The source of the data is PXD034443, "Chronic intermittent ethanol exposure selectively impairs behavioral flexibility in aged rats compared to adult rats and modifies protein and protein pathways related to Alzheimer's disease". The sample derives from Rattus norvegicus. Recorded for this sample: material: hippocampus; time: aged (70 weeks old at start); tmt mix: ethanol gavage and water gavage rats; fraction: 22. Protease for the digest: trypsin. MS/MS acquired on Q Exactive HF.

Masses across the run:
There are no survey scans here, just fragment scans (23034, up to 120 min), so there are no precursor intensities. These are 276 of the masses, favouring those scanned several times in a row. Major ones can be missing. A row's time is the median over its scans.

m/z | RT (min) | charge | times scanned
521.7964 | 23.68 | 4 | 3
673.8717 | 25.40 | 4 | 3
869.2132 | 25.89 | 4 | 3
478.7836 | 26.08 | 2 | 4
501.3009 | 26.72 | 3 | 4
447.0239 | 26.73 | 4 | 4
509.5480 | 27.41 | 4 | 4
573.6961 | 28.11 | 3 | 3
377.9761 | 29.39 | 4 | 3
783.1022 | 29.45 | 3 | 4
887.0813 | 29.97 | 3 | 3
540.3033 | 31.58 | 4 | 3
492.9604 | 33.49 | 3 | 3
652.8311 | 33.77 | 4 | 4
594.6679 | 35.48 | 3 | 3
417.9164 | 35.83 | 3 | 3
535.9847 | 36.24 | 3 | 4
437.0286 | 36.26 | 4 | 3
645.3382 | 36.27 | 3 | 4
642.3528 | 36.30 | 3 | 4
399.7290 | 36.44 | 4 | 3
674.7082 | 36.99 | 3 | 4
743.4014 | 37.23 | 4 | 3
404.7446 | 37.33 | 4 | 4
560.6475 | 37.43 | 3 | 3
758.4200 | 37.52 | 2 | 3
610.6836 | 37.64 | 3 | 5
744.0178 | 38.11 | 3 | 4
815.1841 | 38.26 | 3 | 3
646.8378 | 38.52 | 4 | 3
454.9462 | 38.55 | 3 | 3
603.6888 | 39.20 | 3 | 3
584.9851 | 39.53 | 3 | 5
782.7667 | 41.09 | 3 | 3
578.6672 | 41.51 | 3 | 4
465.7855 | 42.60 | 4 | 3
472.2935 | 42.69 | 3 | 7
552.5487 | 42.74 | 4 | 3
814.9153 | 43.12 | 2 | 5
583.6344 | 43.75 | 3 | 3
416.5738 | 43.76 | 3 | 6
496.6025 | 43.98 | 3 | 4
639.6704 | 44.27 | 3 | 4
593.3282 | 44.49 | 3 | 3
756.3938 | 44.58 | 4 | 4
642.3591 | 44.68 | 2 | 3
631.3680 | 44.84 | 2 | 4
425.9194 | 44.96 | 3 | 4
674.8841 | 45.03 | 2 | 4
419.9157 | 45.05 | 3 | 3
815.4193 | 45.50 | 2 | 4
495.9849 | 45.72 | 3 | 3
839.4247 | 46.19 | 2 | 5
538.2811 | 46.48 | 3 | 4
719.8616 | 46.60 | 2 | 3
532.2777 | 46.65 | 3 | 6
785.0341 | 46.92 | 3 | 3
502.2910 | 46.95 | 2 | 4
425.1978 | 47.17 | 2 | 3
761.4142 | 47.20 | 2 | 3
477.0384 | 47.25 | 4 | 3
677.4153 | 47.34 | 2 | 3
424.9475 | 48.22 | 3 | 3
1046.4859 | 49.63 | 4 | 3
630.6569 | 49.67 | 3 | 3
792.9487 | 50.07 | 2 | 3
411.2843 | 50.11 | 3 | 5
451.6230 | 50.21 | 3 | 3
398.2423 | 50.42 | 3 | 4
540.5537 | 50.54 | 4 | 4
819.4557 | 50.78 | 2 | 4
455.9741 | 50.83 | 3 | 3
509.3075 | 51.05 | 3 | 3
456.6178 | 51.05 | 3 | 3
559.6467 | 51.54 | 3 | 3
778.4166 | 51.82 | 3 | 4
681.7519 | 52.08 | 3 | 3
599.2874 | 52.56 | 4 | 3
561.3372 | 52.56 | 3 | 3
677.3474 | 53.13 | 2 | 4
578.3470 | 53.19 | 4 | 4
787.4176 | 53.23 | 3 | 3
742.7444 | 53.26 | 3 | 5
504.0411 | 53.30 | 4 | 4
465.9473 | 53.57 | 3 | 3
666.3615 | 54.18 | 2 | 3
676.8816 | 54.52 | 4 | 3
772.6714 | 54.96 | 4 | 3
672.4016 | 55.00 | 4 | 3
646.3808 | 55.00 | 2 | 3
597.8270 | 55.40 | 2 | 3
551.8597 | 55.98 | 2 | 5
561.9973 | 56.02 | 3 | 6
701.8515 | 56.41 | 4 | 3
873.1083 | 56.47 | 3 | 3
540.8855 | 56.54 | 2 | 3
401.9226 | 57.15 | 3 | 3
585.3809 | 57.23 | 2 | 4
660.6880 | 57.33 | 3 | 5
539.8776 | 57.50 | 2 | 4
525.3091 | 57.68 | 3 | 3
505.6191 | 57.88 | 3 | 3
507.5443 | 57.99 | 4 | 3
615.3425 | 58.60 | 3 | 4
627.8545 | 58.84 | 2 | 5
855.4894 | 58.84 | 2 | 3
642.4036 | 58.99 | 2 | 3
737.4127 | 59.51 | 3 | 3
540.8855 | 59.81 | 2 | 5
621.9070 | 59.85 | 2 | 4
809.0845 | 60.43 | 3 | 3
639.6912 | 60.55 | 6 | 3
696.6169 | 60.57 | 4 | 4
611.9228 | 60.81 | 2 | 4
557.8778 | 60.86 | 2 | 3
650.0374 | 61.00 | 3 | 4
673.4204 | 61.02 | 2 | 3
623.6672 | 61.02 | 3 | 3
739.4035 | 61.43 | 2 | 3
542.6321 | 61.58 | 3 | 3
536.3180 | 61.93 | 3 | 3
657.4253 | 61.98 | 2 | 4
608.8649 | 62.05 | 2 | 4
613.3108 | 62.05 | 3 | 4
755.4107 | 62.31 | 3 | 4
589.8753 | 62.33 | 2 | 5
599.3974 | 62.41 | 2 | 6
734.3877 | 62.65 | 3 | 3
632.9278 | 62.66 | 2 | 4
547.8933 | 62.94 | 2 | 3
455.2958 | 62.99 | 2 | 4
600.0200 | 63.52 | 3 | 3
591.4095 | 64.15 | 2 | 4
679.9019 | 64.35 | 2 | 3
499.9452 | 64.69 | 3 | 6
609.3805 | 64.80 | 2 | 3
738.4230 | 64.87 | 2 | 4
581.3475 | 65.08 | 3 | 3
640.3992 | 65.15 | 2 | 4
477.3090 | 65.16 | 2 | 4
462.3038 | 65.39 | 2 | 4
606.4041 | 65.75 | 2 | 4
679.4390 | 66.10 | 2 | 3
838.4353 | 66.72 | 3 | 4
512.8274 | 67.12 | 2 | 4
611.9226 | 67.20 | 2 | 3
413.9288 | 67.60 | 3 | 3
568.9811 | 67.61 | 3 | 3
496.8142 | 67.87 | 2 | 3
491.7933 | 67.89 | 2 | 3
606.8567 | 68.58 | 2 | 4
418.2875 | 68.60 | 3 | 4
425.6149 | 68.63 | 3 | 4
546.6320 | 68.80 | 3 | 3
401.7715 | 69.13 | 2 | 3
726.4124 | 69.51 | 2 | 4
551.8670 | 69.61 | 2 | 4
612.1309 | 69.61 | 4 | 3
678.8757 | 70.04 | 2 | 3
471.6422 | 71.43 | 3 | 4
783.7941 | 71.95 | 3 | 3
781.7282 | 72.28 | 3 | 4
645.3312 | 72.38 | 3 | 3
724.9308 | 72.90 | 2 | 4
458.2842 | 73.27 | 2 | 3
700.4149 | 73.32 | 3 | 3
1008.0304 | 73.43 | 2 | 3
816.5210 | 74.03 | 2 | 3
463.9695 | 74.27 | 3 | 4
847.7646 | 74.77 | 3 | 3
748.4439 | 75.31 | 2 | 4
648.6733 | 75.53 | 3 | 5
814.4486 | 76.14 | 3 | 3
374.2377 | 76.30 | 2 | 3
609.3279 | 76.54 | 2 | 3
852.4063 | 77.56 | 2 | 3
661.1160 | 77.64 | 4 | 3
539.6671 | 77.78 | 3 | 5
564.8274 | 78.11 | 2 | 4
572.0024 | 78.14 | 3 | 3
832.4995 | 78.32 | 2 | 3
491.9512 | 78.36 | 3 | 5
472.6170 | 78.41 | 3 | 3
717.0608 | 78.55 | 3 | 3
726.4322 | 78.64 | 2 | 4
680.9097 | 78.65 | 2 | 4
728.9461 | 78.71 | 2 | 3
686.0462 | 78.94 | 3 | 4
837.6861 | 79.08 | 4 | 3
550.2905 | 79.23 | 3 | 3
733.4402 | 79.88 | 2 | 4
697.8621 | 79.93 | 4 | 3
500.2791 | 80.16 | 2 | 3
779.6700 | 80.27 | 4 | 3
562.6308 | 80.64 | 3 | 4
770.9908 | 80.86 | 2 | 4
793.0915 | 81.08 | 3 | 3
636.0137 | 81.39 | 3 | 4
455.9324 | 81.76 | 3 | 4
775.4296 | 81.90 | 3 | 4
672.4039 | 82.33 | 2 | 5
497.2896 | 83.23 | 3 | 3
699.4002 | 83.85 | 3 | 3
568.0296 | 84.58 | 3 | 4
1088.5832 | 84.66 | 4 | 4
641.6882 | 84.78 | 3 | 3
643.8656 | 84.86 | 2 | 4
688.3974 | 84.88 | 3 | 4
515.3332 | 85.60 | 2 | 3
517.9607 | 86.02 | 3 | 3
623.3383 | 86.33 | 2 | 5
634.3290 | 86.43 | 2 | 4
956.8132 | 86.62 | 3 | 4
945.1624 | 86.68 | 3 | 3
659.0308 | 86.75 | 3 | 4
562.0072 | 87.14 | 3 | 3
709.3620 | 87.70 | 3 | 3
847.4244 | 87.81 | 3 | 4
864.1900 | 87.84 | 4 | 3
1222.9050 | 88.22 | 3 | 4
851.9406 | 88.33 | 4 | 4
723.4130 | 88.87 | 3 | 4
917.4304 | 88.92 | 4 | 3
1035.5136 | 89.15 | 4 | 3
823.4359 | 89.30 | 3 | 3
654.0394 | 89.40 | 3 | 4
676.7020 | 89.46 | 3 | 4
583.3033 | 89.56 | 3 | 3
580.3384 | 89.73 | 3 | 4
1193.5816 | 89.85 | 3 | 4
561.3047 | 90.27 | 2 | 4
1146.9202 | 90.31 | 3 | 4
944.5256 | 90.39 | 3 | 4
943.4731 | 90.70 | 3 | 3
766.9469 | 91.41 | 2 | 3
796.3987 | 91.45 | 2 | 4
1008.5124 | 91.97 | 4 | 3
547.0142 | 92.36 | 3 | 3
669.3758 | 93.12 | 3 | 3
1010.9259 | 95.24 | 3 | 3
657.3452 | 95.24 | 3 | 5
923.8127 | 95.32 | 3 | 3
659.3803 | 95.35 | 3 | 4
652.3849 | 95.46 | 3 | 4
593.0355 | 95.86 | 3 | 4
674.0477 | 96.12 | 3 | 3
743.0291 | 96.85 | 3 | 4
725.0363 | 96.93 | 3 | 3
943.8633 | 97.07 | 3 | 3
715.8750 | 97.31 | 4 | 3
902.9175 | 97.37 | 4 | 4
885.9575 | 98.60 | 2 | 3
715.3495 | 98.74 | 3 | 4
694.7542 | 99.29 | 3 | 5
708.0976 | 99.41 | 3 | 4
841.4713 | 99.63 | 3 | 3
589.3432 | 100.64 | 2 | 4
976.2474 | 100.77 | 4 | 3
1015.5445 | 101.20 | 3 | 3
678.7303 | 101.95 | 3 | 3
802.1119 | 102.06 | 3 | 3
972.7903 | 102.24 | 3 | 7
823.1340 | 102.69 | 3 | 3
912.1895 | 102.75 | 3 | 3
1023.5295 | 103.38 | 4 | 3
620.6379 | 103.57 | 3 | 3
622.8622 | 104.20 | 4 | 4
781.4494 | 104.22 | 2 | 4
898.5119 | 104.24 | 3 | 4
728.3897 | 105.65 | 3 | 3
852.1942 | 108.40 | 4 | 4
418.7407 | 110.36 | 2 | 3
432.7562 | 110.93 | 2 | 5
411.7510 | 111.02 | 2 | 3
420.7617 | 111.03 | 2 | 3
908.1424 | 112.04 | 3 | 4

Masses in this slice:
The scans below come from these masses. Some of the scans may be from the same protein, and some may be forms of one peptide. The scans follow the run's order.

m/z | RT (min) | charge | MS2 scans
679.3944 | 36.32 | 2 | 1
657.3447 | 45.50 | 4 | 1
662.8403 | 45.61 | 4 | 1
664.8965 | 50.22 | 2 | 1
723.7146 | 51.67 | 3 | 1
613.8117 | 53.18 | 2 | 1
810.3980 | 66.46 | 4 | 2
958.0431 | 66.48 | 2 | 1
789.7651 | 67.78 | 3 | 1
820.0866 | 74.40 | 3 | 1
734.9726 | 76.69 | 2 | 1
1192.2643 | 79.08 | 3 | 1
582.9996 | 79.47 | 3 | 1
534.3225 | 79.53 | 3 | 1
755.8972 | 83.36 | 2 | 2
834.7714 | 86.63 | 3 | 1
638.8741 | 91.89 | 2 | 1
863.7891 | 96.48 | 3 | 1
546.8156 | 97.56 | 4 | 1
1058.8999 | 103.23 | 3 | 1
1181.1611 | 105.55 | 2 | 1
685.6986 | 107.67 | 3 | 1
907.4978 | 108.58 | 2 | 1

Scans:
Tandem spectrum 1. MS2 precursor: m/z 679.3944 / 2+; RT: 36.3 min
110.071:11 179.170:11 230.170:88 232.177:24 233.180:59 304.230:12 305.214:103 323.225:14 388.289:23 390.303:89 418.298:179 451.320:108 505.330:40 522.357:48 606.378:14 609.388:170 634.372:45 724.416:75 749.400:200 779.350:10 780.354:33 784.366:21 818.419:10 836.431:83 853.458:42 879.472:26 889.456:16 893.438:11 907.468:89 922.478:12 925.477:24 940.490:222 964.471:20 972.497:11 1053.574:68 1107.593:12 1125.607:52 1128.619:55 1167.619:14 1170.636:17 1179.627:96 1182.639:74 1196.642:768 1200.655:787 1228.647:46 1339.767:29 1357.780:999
Candidate: (+304.21)-ISEDSAK(+304.21)
ID confidence: more likely than not, 75%
Close rivals: (+304.21)-LSEDSAK(+304.21), less likely, 25%
Source protein: Dmx-like 2 (Dmxl2, F1M3W5)
Peak identities under the best match: 1357.78 (precursor); 940.49 (y6); 749.40 (b4); 418.30 (b1); 609.39 (y3); 451.32 (y1); 305.21 (cleaved tag); 907.47 (b6); 390.30 (a1); 836.43 (b5); 724.42 (y4); 522.36 (y2); 634.37 (b3); 853.46 (y5); 505.33 (b2); 879.47 (a6); 889.46 (b6-H2O); 606.38 (a3); 922.48 (y6-H2O); 818.42 (b5-H2O)

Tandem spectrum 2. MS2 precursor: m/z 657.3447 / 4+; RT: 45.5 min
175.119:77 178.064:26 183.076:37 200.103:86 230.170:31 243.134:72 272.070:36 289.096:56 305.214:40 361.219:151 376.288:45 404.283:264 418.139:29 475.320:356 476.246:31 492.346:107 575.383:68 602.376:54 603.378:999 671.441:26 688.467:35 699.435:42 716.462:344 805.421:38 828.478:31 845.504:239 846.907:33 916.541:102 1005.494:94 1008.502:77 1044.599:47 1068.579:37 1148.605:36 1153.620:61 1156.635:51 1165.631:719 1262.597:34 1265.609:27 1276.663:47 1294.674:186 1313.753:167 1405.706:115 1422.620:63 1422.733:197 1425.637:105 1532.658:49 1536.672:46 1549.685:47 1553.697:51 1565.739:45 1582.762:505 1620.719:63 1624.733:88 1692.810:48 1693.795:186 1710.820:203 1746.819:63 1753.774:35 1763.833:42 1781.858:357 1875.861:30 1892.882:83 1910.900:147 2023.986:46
Candidate: (+304.21)-VAQLEAQC(+57.02)QEPC(+57.02)K(+304.21)DSVR
ID confidence: almost certain, 99%
Source protein: Fibrinogen gamma chain (Fgg, P02680)
Peak identities: 603.38 (b3); 1165.63 (y7); 1582.76 (y10); 1781.86 (y12); 475.32 (b2); 716.46 (b4); 404.28 (b1); 845.50 (b5); 1710.82 (y11); 1422.73 (y9); 1693.80 (y11-NH3); 1294.67 (y8); 361.22 (y3); 1910.90 (y13); 1405.71 (y9-NH3); 916.54 (b6); 200.10 (AQ internal); 1892.88 (y13-H2O); 175.12 (y1); 243.13 (LE internal); 575.38 (a3); 289.10 (QC(+57.02) internal); 1692.81 (y11-H2O); 1044.60 (b7); 1276.66 (y8-H2O); 2023.99 (y14); 1565.74 (y10-NH3); 376.29 (a1); 699.44 (b4-NH3); 1763.83 (y12-H2O); 305.21 (cleaved tag); 805.42 (PC(+57.02)K(+304.21)D internal); 1068.58 (y6); 1148.61 (y7-NH3); 688.47 (a4); 846.91 (y11-H2O++); 828.48 (b5-NH3); 476.25 (y4); 418.14 (C(+57.02)QE internal)

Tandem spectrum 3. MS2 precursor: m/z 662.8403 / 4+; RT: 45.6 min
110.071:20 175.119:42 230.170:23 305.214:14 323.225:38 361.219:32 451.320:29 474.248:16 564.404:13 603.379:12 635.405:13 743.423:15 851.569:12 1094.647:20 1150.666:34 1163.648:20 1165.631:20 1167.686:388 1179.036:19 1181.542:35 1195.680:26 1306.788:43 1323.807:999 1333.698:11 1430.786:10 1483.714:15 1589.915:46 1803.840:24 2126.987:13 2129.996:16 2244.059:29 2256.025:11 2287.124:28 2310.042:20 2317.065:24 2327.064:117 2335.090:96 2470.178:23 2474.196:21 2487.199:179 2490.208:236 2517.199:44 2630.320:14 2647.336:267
Candidate: (+304.21)-VAQLEAQC(+57.02)QEPC(+57.02)K(+304.21)DSVR, carrying a sodium ion in place of a proton (+21.982 Da) at an undetermined site
ID confidence: about even, 40%
Source protein: Fibrinogen gamma chain (Fgg, P02680), if the peptide is right
Peak identities: 175.12 (y1); 361.22 (y3); 1803.84 (y12); 1165.63 (y7); 1483.71 (b10); 305.21 (cleaved tag); 603.38 (b3)

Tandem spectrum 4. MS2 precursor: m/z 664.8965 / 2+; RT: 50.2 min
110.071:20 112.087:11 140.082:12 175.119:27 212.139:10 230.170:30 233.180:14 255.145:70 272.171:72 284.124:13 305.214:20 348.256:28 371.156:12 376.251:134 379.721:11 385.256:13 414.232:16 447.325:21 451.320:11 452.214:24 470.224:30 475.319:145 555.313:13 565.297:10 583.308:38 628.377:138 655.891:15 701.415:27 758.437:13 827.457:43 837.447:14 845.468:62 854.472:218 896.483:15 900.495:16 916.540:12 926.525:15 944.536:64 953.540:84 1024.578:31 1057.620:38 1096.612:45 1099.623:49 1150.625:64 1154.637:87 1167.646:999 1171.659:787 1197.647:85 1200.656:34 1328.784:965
Candidate: (+304.21)-AVPEGSVIPR
ID confidence: almost certain, 99%
Source protein: Nicotinamide phosphoribosyltransferase (Nampt, Q80Z29)
Peak identities: 1328.78 (precursor); 854.47 (y8); 475.32 (b2); 628.38 (y6); 376.25 (b1); 953.54 (y9); 272.17 (y2); 255.15 (y2-NH3); 944.54 (b7); 845.47 (b6); 827.46 (b6-H2O); 1057.62 (b8); 583.31 (PEGSVI internal); 470.22 (PEGSV internal); 348.26 (a1); 701.42 (b4); 175.12 (y1); 447.33 (a2); 305.21 (cleaved tag); 655.89 (precursor-H2O++); 926.53 (b7-H2O); 837.45 (y8-NH3); 385.26 (y3); 758.44 (b5); 284.12 (PEG internal); 371.16 (PEGS internal); 916.54 (a7); 112.09 (imm R-NH3)

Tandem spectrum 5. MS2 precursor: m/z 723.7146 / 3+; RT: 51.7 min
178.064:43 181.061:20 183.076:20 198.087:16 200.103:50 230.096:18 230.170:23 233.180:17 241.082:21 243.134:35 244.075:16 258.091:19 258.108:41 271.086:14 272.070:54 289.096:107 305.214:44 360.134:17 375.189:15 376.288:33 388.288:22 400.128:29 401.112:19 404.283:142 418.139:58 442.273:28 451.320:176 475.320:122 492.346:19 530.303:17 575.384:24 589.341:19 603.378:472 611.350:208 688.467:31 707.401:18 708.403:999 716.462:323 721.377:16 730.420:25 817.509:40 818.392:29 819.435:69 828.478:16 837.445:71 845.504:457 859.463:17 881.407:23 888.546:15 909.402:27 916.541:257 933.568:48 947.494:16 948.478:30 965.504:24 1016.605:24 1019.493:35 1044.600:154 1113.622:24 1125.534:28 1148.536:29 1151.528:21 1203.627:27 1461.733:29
Relative to scan 2, the neutral mass is about 457.23 Da lighter. Recurring here: that scan's b1, b2, b3, b4, b5, b6 and b7. Moved by the same mass: scan 2's y6 to 611.35 (y2 here), y7 to 708.40 (y3 here), y8 to 837.45 (y4 here), y9 to 965.50 (y5 here), y10 to 1125.53 (y6 here).
Candidate: (+304.21)-VAQLEAQC(+57.02)QEPC(+57.02)K(+304.21)
ID confidence: almost certain, 99%
Source protein: Fibrinogen gamma chain (Fgg, P02680)
Peak identities: 708.40 (y3); 603.38 (b3); 845.50 (b5); 716.46 (b4); 916.54 (b6); 611.35 (y2); 451.32 (y1); 1044.60 (b7); 404.28 (b1); 475.32 (b2); 289.10 (QC(+57.02) internal); 837.45 (y4); 819.44 (y4-H2O); 418.14 (C(+57.02)QE internal); 200.10 (AQ internal); 305.21 (cleaved tag); 258.11 (QE internal); 817.51 (a5); 243.13 (LE internal); 376.29 (a1); 688.47 (a4); 948.48 (y5-NH3); 1461.73 (b10); 400.13 (C(+57.02)QE-H2O internal); 1125.53 (y6); 965.50 (y5); 575.38 (a3); 1016.61 (a7); 258.09 (PC(+57.02) internal); 230.10 (PC(+57.02)-CO internal); 360.13 (AQC(+57.02) internal); 947.49 (y5-H2O); 828.48 (b5-NH3); 888.55 (a6)

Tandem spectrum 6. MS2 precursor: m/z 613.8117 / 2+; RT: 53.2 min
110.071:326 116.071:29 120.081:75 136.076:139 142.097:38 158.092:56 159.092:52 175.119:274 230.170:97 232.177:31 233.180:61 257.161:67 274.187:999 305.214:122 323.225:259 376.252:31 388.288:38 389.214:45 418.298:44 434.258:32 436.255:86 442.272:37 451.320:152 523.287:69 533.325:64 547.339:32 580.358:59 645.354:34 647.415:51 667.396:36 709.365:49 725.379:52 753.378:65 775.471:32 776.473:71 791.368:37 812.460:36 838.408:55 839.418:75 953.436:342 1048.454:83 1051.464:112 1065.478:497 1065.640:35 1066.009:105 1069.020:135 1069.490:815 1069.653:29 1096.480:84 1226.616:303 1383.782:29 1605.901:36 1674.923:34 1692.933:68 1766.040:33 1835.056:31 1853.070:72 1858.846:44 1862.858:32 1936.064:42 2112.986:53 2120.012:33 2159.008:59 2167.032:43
Candidate: (+304.21)-MSWEDVR
ID confidence: almost certain, 99%
Source protein: histidine--tRNA ligase (Hars2, F1M9C9)
Peak identities: 274.19 (y2); 953.44 (b5); 1226.62 (precursor); 175.12 (y1); 305.21 (cleaved tag); 436.26 (b1); 523.29 (b2); 257.16 (y2-NH3); 158.09 (y1-NH3); 838.41 (b4); 159.09 (imm W); 709.37 (b3); 389.21 (y3); 791.37 (y6)

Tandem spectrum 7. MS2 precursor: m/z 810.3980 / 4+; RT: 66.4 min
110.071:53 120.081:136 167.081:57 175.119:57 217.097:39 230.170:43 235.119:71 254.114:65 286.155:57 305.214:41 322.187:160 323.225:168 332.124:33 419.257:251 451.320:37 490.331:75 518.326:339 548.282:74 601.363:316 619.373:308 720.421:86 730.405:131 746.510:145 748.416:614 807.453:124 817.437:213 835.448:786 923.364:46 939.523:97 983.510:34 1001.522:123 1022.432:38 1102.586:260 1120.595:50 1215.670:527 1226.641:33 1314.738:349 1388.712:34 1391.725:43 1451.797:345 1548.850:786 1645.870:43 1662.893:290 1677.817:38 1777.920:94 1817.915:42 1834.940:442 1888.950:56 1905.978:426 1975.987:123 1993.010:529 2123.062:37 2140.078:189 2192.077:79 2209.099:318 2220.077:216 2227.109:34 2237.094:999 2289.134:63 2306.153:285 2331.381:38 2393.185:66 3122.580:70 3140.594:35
Candidate: unidentified

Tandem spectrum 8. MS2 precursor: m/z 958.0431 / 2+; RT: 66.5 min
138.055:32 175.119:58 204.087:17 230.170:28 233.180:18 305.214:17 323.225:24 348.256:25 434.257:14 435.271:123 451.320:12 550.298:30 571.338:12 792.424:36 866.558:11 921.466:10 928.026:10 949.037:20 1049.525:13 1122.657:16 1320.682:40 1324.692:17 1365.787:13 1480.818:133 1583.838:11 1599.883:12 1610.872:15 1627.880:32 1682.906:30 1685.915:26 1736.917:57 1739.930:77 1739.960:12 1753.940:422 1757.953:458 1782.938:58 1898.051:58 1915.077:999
Candidate: (+304.21)-EK(+304.21)QELEDFLR
ID confidence: almost certain, 99%
Source protein: Rab GTPase-binding effector protein 1 (Rabep1, O35550)
Peak identities: 1915.08 (precursor); 1480.82 (b7); 435.27 (y3); 175.12 (y1); 792.42 (y6); 1627.88 (b8); 550.30 (y4); 949.04 (precursor-H2O++); 305.21 (cleaved tag); 434.26 (b1); 1365.79 (b6); 1049.53 (y8); 1599.88 (a8); 866.56 (b2); 921.47 (y7)

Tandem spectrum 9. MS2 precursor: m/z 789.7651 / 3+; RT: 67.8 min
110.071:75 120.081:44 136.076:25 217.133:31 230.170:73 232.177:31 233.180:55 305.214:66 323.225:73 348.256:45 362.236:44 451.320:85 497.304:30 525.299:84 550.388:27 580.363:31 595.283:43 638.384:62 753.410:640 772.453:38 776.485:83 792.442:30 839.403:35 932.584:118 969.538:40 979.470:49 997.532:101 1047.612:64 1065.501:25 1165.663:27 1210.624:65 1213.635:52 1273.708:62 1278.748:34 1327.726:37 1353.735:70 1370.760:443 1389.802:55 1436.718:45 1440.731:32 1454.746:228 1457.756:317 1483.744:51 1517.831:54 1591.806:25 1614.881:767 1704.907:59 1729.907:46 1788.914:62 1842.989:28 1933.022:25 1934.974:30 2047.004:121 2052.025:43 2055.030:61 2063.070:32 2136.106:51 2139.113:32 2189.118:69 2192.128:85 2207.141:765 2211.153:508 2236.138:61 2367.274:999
Candidate: (+304.21)-GYLDPFPPEDRPEVK(+304.21)
ID confidence: almost certain, 99%
Source protein: Contactin-1 (Cntn1, Q63198)
Peak identities: 2367.27 (precursor); 1614.88 (y11); 753.41 (b4); 1370.76 (y9); 932.58 (y5); 997.53 (b6); 451.32 (y1); 525.30 (b2); 776.49 (y4); 1353.74 (y9-NH3); 305.21 (cleaved tag); 1047.61 (y6); 1273.71 (y8); 638.38 (b3); 1517.83 (y10); 1729.91 (y12); 120.08 (imm F); 362.24 (b1); 595.28 (PPEDR internal); 969.54 (a6); 497.30 (a2); 1842.99 (y13); 550.39 (y2); 1591.81 (b11); 136.08 (imm Y)

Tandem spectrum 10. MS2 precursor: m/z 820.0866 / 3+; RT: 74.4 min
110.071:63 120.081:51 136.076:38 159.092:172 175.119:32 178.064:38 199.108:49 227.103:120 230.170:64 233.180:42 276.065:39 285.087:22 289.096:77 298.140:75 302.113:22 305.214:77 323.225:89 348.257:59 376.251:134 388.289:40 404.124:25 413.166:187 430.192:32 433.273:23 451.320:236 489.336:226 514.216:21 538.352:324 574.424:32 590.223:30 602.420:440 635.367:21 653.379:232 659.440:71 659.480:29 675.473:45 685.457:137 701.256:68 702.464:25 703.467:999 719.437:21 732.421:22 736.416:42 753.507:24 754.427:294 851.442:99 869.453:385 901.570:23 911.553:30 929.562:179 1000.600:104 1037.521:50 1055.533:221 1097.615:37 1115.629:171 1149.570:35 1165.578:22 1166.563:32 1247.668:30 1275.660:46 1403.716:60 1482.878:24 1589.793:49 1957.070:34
Candidate: (+304.21)-ALLTPEADC(+57.02)QWDTDSK(+304.21)
ID confidence: almost certain, 99%
Source protein: Dmx-like 2 (Dmxl2, F1M3W5)
Peak identities: 703.47 (b4); 602.42 (b3); 869.45 (y5); 538.35 (y2); 754.43 (y4); 451.32 (y1); 653.38 (y3); 489.34 (b2); 1055.53 (y6); 413.17 (PEAD internal); 929.56 (b6); 159.09 (imm W); 1115.63 (b8); 685.46 (b4-H2O); 376.25 (b1); 227.10 (PE internal); 1000.60 (b7); 851.44 (y5-H2O); 289.10 (C(+57.02)Q internal); 305.21 (cleaved tag); 298.14 (PEA internal); 701.26 (PEADC(+57.02)Q internal); 1403.72 (b10); 348.26 (a1); 1037.52 (y6-H2O); 1589.79 (b11); 199.11 (TP internal); 1275.66 (b9); 675.47 (a4); 736.42 (y4-H2O); 276.07 (DC(+57.02) internal); 1097.62 (b8-H2O); 1166.56 (y7-NH3); 574.42 (a3); 1247.67 (a9); 911.55 (b6-H2O); 404.12 (DC(+57.02)Q internal); 901.57 (a6); 1165.58 (y7-H2O); 302.11 (WD internal); 635.37 (y3-H2O)

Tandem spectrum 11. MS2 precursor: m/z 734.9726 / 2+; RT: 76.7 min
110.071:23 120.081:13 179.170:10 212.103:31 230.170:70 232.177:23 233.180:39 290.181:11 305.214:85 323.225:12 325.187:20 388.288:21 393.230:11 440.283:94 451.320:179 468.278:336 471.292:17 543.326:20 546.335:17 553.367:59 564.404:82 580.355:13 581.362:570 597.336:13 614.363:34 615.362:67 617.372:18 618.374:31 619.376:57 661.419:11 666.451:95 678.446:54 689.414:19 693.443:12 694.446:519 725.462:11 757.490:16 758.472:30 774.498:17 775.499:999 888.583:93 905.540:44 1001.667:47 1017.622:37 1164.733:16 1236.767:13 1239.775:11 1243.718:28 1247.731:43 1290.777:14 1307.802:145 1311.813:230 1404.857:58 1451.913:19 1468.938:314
Candidate: (+304.21)-YLIPNIK(+304.21)
ID confidence: almost certain, 99%
Source protein: Dmx-like 2 (Dmxl2, F1M3W5)
Peak identities: 775.50 (y4); 581.36 (b2); 694.45 (b3); 468.28 (b1); 1468.94 (precursor); 451.32 (y1); 666.45 (a3); 440.28 (a1); 888.58 (y5); 305.21 (cleaved tag); 564.40 (y2); 553.37 (a2); 678.45 (y3); 1001.67 (y6); 905.54 (b5); 212.10 (PN internal); 758.47 (y4-NH3); 325.19 (IPN internal); 757.49 (y4-H2O); 661.42 (y3-NH3)

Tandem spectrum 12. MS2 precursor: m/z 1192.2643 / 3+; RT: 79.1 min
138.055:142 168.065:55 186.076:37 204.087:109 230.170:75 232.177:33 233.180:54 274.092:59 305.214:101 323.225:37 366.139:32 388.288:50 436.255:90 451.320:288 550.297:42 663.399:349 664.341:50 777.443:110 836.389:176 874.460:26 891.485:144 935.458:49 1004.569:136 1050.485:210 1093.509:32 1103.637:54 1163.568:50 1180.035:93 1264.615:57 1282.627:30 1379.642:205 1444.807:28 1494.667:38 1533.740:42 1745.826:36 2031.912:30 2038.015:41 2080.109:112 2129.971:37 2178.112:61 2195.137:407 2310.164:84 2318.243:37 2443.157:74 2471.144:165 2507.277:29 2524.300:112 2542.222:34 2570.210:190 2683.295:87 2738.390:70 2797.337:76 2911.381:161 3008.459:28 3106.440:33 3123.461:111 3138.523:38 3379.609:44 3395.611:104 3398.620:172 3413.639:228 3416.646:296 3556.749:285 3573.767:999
Candidate: (+304.21)-MNNGDVDLTN(+0.98)DRYSMVGGNLVINNPDK(+304.21)
ID confidence: almost certain, 98%
Source protein: Contactin-1 (Cntn1, Q63198)
Peak identities: 663.40 (y3); 451.32 (y1); 1050.49 (b7); 1379.64 (b10); 836.39 (b5); 891.49 (y5); 1004.57 (y6); 777.44 (y4); 305.21 (cleaved tag); 1180.04 (b19++); 436.26 (b1); 2178.11 (y17-H2O); 1264.62 (b9); 1103.64 (y7); 1163.57 (b8); 664.34 (b3); 935.46 (b6); 550.30 (b2); 1494.67 (b11); 3106.44 (b26-H2O); 2031.91 (b15); 2507.28 (y20-H2O); 3008.46 (y25-NH3); 1444.81 (y11); 874.46 (y5-NH3)

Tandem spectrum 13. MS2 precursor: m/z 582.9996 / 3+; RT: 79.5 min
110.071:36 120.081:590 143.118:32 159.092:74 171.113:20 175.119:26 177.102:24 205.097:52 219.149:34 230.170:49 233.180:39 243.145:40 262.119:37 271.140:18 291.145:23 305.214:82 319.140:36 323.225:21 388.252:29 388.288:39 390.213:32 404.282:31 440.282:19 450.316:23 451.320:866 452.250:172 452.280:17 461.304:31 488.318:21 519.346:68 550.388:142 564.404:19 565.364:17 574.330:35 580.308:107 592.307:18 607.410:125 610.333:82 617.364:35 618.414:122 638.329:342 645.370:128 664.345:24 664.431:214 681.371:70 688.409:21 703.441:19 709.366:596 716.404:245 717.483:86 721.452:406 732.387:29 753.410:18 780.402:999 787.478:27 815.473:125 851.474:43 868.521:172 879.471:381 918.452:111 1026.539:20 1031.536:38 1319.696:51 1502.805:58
Candidate: (+304.21)-M(+15.99)WAAVFGGGVK(+304.21)
ID confidence: almost certain, 99%
Source protein: Dmx-like 2 (Dmxl2, F1M3W5)
Peak identities: 780.40 (b4); 451.32 (y1); 709.37 (b3); 120.08 (imm F); 721.45 (y5); 879.47 (b5); 638.33 (b2); 716.40 (b4-CH4SO); 664.43 (y4); 868.52 (y6); 452.25 (b1); 550.39 (y2); 645.37 (b3-CH4SO); 607.41 (y3); 815.47 (b5-CH4SO); 610.33 (a2); 305.21 (cleaved tag); 159.09 (imm W); 681.37 (a3); 205.10 (FG internal); 851.47 (a5); 262.12 (FGG internal); 319.14 (FGGG internal); 574.33 (b2-CH4SO); 143.12 (AV-CO internal); 177.10 (FG-CO internal); 1026.54 (b6); 171.11 (AV internal); 271.14 (GGGV internal)

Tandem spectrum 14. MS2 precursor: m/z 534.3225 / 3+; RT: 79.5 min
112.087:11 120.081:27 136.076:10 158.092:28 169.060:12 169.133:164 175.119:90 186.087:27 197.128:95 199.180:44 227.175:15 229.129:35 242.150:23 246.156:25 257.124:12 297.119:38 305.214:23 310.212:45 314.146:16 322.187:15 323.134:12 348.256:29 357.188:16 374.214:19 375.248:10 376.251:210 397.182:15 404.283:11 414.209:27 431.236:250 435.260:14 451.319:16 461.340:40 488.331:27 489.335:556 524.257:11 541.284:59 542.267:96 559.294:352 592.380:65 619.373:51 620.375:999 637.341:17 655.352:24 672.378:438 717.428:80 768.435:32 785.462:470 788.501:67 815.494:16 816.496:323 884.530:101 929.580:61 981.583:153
Candidate: (+304.21)-ALMPVLLQGQAR
ID confidence: almost certain, 99%
Source protein: Phosphatidylserine lipase ABHD16A (Abhd16a, Q6MG55)
Peak identities: 620.38 (b3); 489.34 (b2); 785.46 (y7); 672.38 (y6); 559.29 (y5); 816.50 (b5); 431.24 (y4); 376.25 (b1); 169.13 (PV-CO internal); 981.58 (y9); 884.53 (y8); 542.27 (y5-NH3); 197.13 (PV internal); 175.12 (y1); 717.43 (b4); 788.50 (a5); 592.38 (a3); 929.58 (b6); 310.21 (PVL internal); 199.18 (LL-CO internal); 461.34 (a2); 229.13 (y2-NH3); 768.44 (y7-NH3); 348.26 (a1); 158.09 (y1-NH3); 414.21 (y4-NH3); 186.09 (QG internal); 246.16 (y2); 655.35 (y6-NH3); 242.15 (LQ internal); 305.21 (cleaved tag); 374.21 (y3); 314.15 (QGQ internal); 357.19 (y3-NH3); 227.18 (LL internal); 257.12 (GQA internal); 112.09 (imm R-NH3)

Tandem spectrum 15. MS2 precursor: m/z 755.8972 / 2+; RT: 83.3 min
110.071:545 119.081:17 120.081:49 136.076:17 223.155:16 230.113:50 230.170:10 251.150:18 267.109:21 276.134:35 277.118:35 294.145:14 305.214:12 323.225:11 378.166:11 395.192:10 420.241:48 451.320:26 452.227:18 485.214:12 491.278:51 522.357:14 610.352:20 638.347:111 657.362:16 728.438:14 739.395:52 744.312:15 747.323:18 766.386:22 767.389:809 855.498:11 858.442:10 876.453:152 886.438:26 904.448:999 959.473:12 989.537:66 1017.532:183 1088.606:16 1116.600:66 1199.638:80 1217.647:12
Candidate: (+304.21)-DAFEHIVTQF
ID confidence: almost certain, 99%
Source protein: Nicotinamide phosphoribosyltransferase (Nampt, Q80Z29)
Peak identities: 904.45 (b5); 767.39 (b4); 110.07 (imm H); 1017.53 (b6); 876.45 (a5); 638.35 (b3); 1199.64 (b8-H2O); 989.54 (a6); 1116.60 (b7); 739.40 (a4); 491.28 (b2); 230.11 (TQ internal); 120.08 (imm F); 420.24 (b1); 277.12 (y2-NH3); 276.13 (y2-H2O); 886.44 (b5-H2O); 267.11 (EH internal); 610.35 (a3); 251.15 (HI internal); 1088.61 (a7); 223.16 (HI-CO internal); 294.15 (y2); 485.21 (AFEH internal); 1217.65 (b8); 305.21 (cleaved tag); 378.17 (y3-NH3); 395.19 (y3)

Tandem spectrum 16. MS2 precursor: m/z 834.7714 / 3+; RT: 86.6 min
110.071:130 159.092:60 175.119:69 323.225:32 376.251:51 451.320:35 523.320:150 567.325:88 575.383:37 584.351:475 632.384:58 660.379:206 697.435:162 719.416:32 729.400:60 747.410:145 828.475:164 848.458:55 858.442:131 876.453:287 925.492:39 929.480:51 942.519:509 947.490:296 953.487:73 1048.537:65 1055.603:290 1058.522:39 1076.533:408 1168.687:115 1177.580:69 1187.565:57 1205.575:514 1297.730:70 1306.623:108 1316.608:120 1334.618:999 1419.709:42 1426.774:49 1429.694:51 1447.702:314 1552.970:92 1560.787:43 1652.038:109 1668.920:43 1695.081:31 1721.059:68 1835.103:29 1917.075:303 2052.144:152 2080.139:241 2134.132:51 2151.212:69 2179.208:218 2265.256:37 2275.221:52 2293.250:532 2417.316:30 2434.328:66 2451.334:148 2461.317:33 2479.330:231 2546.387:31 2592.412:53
Candidate: (+304.21)-AFHSEAEEELINMIPAIQR
ID confidence: almost certain, 99%
Source protein: Dmx-like 2 (Dmxl2, F1M3W5)
Peak identities: 1334.62 (b9); 1205.58 (b8); 942.52 (y8); 584.35 (y5); 1076.53 (b7); 1447.70 (b10); 947.49 (b6); 1055.60 (y9); 876.45 (b5); 660.38 (b3); 828.48 (y7); 697.44 (y6); 523.32 (b2); 747.41 (b4); 858.44 (b5-H2O); 110.07 (imm H); 1316.61 (b9-H2O); 1168.69 (y10); 1306.62 (a9); 567.33 (y5-NH3); 1297.73 (y11); 1177.58 (a8); 175.12 (y1); 1048.54 (a7); 729.40 (b4-H2O); 632.38 (a3); 1187.57 (b8-H2O); 848.46 (a5); 1429.69 (b10-H2O); 376.25 (b1); 929.48 (b6-H2O); 1426.77 (y12); 1560.79 (b11); 1419.71 (a10); 925.49 (y8-NH3); 1058.52 (b7-H2O); 719.42 (a4)

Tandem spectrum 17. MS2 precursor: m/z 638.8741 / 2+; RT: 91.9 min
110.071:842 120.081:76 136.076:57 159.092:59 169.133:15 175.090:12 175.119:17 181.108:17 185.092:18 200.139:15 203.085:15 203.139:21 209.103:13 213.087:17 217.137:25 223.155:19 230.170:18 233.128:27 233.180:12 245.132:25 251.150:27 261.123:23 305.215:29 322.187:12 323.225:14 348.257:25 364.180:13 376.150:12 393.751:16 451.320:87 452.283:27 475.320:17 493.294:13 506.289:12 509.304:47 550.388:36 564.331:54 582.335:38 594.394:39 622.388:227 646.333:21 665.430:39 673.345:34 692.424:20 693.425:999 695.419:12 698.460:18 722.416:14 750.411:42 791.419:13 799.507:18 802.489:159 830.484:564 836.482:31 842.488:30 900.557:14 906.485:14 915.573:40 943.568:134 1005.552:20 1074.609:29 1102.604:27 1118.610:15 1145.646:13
Candidate: (+304.21)-FGLAHLMAL
ID confidence: almost certain, 99%
Source protein: Ubiquitin-fold modifier-conjugating enzyme 1 (Ufc1, Q6BBI8)
Peak identities: 693.43 (b4); 110.07 (imm H); 830.48 (b5); 622.39 (b3); 802.49 (a5); 943.57 (b6); 120.08 (imm F); 509.30 (b2); 915.57 (a6); 665.43 (a4); 594.39 (a3); 305.22 (cleaved tag); 1074.61 (b7); 452.28 (b1); 251.15 (HL internal); 217.14 (LM-CO internal); 245.13 (LM internal); 203.14 (y2); 223.16 (HL-CO internal); 181.11 (AH-CO internal); 203.09 (MA internal); 209.10 (AH internal); 1145.65 (b8); 322.19 (LAH internal); 175.09 (MA-CO internal)

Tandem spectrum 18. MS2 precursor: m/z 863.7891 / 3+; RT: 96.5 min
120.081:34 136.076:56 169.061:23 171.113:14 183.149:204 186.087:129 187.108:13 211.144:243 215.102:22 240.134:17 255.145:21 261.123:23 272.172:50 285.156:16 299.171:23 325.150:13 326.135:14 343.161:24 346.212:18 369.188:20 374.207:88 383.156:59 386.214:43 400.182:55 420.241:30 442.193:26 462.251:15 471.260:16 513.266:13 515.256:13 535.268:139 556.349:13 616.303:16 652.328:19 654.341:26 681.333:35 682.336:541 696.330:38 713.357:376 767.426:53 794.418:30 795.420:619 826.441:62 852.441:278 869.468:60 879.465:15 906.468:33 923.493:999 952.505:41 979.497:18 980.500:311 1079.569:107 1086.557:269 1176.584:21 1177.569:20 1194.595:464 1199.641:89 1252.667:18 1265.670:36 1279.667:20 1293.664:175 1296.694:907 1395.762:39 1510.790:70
Candidate: (+304.21)-DDFLGQVDVPLYPLPTENPR
ID confidence: almost certain, 99%
Source protein: E3 ubiquitin-protein ligase NEDD4 (Nedd4, Q62940)
Peak identities: 923.49 (y8); 1296.69 (y11); 795.42 (b4); 682.34 (b3); 1194.60 (b8); 713.36 (y6); 980.50 (b6); 852.44 (b5); 1086.56 (y9); 211.14 (PL internal); 183.15 (PL-CO internal); 1293.66 (b9); 535.27 (b2); 186.09 (GQ internal); 1079.57 (b7); 1199.64 (y10); 374.21 (PLY internal); 1510.79 (y13); 826.44 (y7); 869.47 (y15++); 136.08 (imm Y); 400.18 (GQVD internal); 767.43 (a4); 272.17 (y2); 386.21 (y3); 952.51 (a6); 1395.76 (y12); 696.33 (y6-NH3); 1265.67 (a9); 120.08 (imm F); 906.47 (y8-NH3); 420.24 (b1); 442.19 (PTEN internal); 654.34 (a3); 343.16 (QVD internal); 299.17 (LGQ internal); 261.12 (YP internal); 215.10 (VD internal); 255.15 (y2-NH3); 1176.58 (b8-H2O); 1279.67 (y11-NH3); 1177.57 (b8-NH3); 369.19 (y3-NH3); 652.33 (PLPTEN internal); 616.30 (y5); 471.26 (PLYP internal); 285.16 (GQV internal); 462.25 (y8++); 171.11 (LG internal); 187.11 (VD-CO internal); 515.26 (y4)

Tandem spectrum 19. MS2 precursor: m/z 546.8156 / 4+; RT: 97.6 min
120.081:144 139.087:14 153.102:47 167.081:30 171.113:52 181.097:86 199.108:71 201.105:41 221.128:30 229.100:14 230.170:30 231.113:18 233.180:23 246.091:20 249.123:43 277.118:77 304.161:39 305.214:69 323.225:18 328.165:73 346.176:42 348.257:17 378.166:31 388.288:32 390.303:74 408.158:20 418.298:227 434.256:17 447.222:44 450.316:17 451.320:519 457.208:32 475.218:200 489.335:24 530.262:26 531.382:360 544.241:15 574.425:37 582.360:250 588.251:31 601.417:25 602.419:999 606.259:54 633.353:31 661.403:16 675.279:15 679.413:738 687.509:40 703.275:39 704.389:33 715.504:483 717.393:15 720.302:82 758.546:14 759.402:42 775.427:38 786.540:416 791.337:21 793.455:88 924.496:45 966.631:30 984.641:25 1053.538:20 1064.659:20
Candidate: (+304.21)-ILALAPTFEMNPMK(+304.21)
ID confidence: almost certain, 99%
Source protein: Contactin-1 (Cntn1, Q63198)
Peak identities: 602.42 (b3); 679.41 (y3); 451.32 (y1); 715.50 (b4); 786.54 (b5); 531.38 (b2); 582.36 (y2); 418.30 (b1); 475.22 (PTFE internal); 120.08 (imm F); 793.46 (y4); 181.10 (PT-H2O internal); 720.30 (PTFEMN internal); 277.12 (FE internal); 390.30 (a1); 328.17 (PTF-H2O internal); 199.11 (PT internal); 305.21 (cleaved tag); 606.26 (PTFEM internal); 171.11 (PT-CO internal); 924.50 (y5); 249.12 (TF internal); 346.18 (PTF internal); 201.11 (PM-CO internal); 687.51 (a4); 574.43 (a3); 378.17 (TFE internal); 221.13 (TF-CO internal); 966.63 (b7-H2O); 984.64 (b7); 246.09 (MN internal); 408.16 (FEM internal); 1053.54 (y6); 231.11 (TF-H2O internal); 661.40 (y3-H2O); 229.10 (PM internal); 758.55 (a5)

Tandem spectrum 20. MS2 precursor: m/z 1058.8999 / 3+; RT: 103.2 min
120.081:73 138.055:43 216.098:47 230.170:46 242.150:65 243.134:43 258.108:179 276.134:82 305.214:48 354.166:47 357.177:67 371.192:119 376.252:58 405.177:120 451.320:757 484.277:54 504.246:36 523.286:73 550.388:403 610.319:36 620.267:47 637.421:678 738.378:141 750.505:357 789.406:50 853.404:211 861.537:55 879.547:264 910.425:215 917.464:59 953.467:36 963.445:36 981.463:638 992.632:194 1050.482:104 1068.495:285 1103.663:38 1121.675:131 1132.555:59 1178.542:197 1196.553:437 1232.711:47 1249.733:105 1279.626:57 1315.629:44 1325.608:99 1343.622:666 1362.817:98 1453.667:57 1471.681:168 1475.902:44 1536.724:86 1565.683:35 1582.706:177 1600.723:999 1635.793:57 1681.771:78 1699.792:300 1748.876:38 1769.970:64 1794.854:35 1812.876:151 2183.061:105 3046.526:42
Candidate: (+304.21)-AM(+15.99)SQDGASQFQEVILQELELSVK(+304.21)
ID confidence: almost certain, 99%
Source protein: UTP--glucose-1-phosphate uridylyltransferase (Ugp2, A0A9K3Y8H8)
Peak identities: 1600.72 (b12); 451.32 (y1); 637.42 (y3); 1343.62 (b10); 981.46 (b7); 1196.55 (b9); 550.39 (y2); 750.51 (y4); 1699.79 (b13); 1068.50 (b8); 879.55 (y5); 910.43 (b6); 853.40 (b5); 1178.54 (b9-H2O); 992.63 (y6); 258.11 (QE internal); 1582.71 (b12-H2O); 1471.68 (b11); 1812.88 (b14); 738.38 (b4); 1121.68 (y7); 405.18 (FQE internal); 371.19 (LQE internal); 2183.06 (b17); 1249.73 (y8); 1050.48 (b8-H2O); 1325.61 (b10-H2O); 1362.82 (y9); 1536.72 (b12-CH4SO); 276.13 (QF internal); 1681.77 (b13-H2O); 523.29 (b2); 120.08 (imm F); 357.18 (QEV internal); 242.15 (LQ internal); 917.46 (b7-CH4SO); 1132.56 (b9-CH4SO); 376.25 (b1); 1453.67 (b11-H2O); 1635.79 (b13-CH4SO); 1279.63 (b10-CH4SO); 861.54 (y5-H2O); 484.28 (ILQE internal); 789.41 (b5-CH4SO); 305.21 (cleaved tag); 1232.71 (y8-NH3); 216.10 (SQ internal); 1475.90 (y10); 1315.63 (a10); 243.13 (EL internal); 1103.66 (y7-H2O); 1748.88 (b14-CH4SO); 963.45 (b7-H2O); 504.25 (FQEV internal); 610.32 (b3); 953.47 (a7); 1794.85 (b14-H2O)

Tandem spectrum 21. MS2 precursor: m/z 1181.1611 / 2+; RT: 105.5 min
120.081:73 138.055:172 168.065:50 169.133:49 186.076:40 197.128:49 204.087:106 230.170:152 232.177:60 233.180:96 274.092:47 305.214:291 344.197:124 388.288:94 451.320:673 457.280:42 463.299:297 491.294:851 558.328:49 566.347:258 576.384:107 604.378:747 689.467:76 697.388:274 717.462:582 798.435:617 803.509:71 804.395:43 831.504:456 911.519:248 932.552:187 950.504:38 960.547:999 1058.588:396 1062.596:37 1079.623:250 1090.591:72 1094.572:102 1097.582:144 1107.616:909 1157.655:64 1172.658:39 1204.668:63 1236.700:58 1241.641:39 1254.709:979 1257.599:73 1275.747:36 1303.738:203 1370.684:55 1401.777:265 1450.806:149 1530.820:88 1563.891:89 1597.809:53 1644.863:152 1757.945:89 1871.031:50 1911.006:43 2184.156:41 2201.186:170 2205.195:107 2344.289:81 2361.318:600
Candidate: (+304.21)-WLLNEFPVFITMDK(+304.21)
ID confidence: almost certain, 99%
Source protein: Contactin-1 (Cntn1, Q63198)
Peak identities: 960.55 (b5); 1254.71 (y8); 1107.62 (b6); 491.29 (b1); 604.38 (b2); 451.32 (y1); 798.44 (y4); 2361.32 (precursor); 717.46 (b3); 831.50 (b4); 1058.59 (y6); 463.30 (a1); 305.21 (cleaved tag); 697.39 (y3); 1401.78 (y9); 566.35 (y2); 1079.62 (a6); 911.52 (y5); 1303.74 (b8); 932.55 (a5); 1644.86 (y11); 1450.81 (b9); 344.20 (FPV internal); 576.38 (a2); 1757.95 (y12); 1563.89 (b10); 1530.82 (y10); 689.47 (a3); 120.08 (imm F); 1090.59 (b6-NH3); 803.51 (a4); 1157.66 (y7); 1204.67 (b7); 1236.70 (y8-H2O); 1871.03 (y13); 558.33 (PVFIT internal); 169.13 (PV-CO internal); 197.13 (PV internal); 1911.01 (b13); 457.28 (PVFI internal); 1172.66 (precursor-NH3++); 1275.75 (a8)

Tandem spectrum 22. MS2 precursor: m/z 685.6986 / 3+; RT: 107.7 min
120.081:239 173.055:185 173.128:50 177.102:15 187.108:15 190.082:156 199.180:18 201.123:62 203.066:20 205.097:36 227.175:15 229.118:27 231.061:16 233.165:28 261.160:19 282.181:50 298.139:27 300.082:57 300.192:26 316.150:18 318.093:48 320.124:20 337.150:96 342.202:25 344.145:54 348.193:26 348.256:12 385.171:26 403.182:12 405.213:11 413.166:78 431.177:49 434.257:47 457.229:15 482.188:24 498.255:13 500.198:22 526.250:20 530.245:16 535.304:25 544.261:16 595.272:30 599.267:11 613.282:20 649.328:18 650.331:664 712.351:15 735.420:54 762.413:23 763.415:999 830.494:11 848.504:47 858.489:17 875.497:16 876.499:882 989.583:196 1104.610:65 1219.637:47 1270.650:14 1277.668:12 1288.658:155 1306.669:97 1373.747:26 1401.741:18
Candidate: (+304.21)-ETDLLLDDSLVSLFGN
ID confidence: almost certain, 99%
Source protein: Peroxiredoxin-5, mitochondrial (Prdx5, Q9R063)
Peak identities: 763.42 (b4); 876.50 (b5); 650.33 (b3); 120.08 (imm F); 989.58 (b6); 173.06 (y2-NH3); 190.08 (y2); 1288.66 (b9-H2O); 1306.67 (b9); 337.15 (y3); 1104.61 (b7); 201.12 (SL internal); 300.08 (DDS-H2O internal); 344.15 (LDD internal); 735.42 (a4); 282.18 (SLV-H2O internal); 173.13 (SL-CO internal); 431.18 (LDDS internal); 318.09 (DDS internal); 1219.64 (b8); 848.50 (a5); 434.26 (b1); 205.10 (FG internal); 233.17 (LF-CO internal); 298.14 (DSL-H2O internal); 229.12 (DL internal); 300.19 (SLV internal); 348.19 (SLF internal); 535.30 (b2); 342.20 (DLL internal); 320.12 (y3-NH3); 203.07 (DS internal); 261.16 (LF internal); 1401.74 (b10-H2O); 199.18 (LL-CO internal); 316.15 (DSL internal); 858.49 (b5-H2O); 231.06 (DD internal); 227.18 (LL internal); 457.23 (LLDD internal); 187.11 (VS internal); 177.10 (FG-CO internal); 405.21 (SLFG internal)

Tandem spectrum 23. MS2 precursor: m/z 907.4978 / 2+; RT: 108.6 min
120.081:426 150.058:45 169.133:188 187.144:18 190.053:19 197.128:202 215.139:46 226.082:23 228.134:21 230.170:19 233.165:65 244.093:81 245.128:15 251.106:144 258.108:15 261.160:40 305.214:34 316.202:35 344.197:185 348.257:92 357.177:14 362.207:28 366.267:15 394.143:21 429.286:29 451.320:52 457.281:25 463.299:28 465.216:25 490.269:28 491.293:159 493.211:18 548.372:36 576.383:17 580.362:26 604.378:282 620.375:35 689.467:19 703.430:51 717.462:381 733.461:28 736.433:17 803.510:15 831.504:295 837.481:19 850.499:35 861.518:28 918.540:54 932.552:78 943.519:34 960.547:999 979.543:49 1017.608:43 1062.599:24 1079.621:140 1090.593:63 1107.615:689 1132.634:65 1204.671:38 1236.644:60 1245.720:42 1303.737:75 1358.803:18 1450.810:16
Compared with scan 21, this peptide measures about 547.33 Da lighter. Recurring here: scan 21's b2, b3, b4, b5, b6, b7, b8 and b9. Shifted by that mass: that scan's y3 to 150.06 (y1 here), y4 to 251.11 (y2 here).
Candidate: (+304.21)-WLLNEFPVFITM
ID confidence: almost certain, 99%
Source protein: Contactin-1 (Cntn1, Q63198)
Peak identities: 960.55 (b5); 1107.62 (b6); 120.08 (imm F); 717.46 (b3); 831.50 (b4); 604.38 (b2); 197.13 (PV internal); 169.13 (PV-CO internal); 344.20 (FPV internal); 491.29 (b1); 251.11 (y2); 1079.62 (a6); 244.09 (NE internal); 932.55 (a5); 1303.74 (b8); 233.17 (FI-CO internal); 1090.59 (b6-NH3); 215.14 (IT internal); 150.06 (y1); 261.16 (FI internal); 1204.67 (b7); 943.52 (b5-NH3); 305.21 (cleaved tag); 362.21 (FIT internal); 463.30 (a1); 457.28 (PVFI internal); 226.08 (NE-H2O internal); 228.13 (LN internal); 689.47 (a3); 187.14 (IT-CO internal); 576.38 (a2); 1450.81 (b9); 245.13 (FP internal); 803.51 (a4); 357.18 (LNE internal)

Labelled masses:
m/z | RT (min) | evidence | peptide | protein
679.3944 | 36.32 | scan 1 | (+304.21)-ISEDSAK(+304.21) (I or L uncertain) | Dmxl2
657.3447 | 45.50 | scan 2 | (+304.21)-VAQLEAQC(+57.02)QEPC(+57.02)K(+304.21)DSVR | Fgg
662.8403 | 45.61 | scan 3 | (+304.21)-VAQLEAQC(+57.02)QEPC(+57.02)K(+304.21)DSVR plus a sodium ion in place of a proton (+21.982 Da), site not determined (only a guess) | Fgg, if the peptide is right
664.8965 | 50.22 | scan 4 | (+304.21)-AVPEGSVIPR | Nampt
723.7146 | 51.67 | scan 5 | (+304.21)-VAQLEAQC(+57.02)QEPC(+57.02)K(+304.21) | Fgg
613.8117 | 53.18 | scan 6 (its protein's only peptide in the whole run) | (+304.21)-MSWEDVR | Hars2 (rests on one peptide)
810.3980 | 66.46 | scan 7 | not assigned | -
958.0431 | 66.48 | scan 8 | (+304.21)-EK(+304.21)QELEDFLR | Rabep1
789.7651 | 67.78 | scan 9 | (+304.21)-GYLDPFPPEDRPEVK(+304.21) | Cntn1
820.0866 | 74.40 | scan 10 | (+304.21)-ALLTPEADC(+57.02)QWDTDSK(+304.21) | Dmxl2
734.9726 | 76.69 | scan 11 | (+304.21)-YLIPNIK(+304.21) | Dmxl2
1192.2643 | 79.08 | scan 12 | (+304.21)-MNNGDVDLTN(+0.98)DRYSMVGGNLVINNPDK(+304.21) | Cntn1
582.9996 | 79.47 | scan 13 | (+304.21)-M(+15.99)WAAVFGGGVK(+304.21) | Dmxl2
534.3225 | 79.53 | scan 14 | (+304.21)-ALMPVLLQGQAR | Abhd16a
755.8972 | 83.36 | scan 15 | (+304.21)-DAFEHIVTQF | Nampt
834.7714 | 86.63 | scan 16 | (+304.21)-AFHSEAEEELINMIPAIQR | Dmxl2
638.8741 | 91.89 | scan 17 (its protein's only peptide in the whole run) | (+304.21)-FGLAHLMAL | Ufc1 (rests on one peptide)
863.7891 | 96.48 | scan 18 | (+304.21)-DDFLGQVDVPLYPLPTENPR | Nedd4
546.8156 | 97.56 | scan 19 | (+304.21)-ILALAPTFEMNPMK(+304.21) | Cntn1
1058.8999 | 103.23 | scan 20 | (+304.21)-AM(+15.99)SQDGASQFQEVILQELELSVK(+304.21) | Ugp2
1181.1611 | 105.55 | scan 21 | (+304.21)-WLLNEFPVFITMDK(+304.21) | Cntn1
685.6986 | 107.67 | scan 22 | (+304.21)-ETDLLLDDSLVSLFGN | Prdx5
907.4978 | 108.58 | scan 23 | (+304.21)-WLLNEFPVFITM | Cntn1

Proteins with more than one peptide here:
- Scans 1, 10, 11, 13 and 16: 5 peptides of Dmx-like 2 (Dmxl2, F1M3W5). These scans cover residues 673-688, 1162-1168, 1446-1452, 1605-1623 and 2378-2388 of its 3056 residues.
- Scans 2 and 5: 2 peptides of Fibrinogen gamma chain (Fgg, P02680). These scans cover residues 154-170 of its 445 residues. Scan 3 may belong here too.
- Scans 4 and 15: 2 peptides of Nicotinamide phosphoribosyltransferase (Nampt, Q80Z29). These scans cover residues 118-127 and 260-269 of its 491 residues.
- Scans 9, 12, 19, 21 and 23: 5 peptides of Contactin-1 (Cntn1, Q63198). These scans cover residues 79-105, 133-147, 172-185 and 408-421 of its 1021 residues.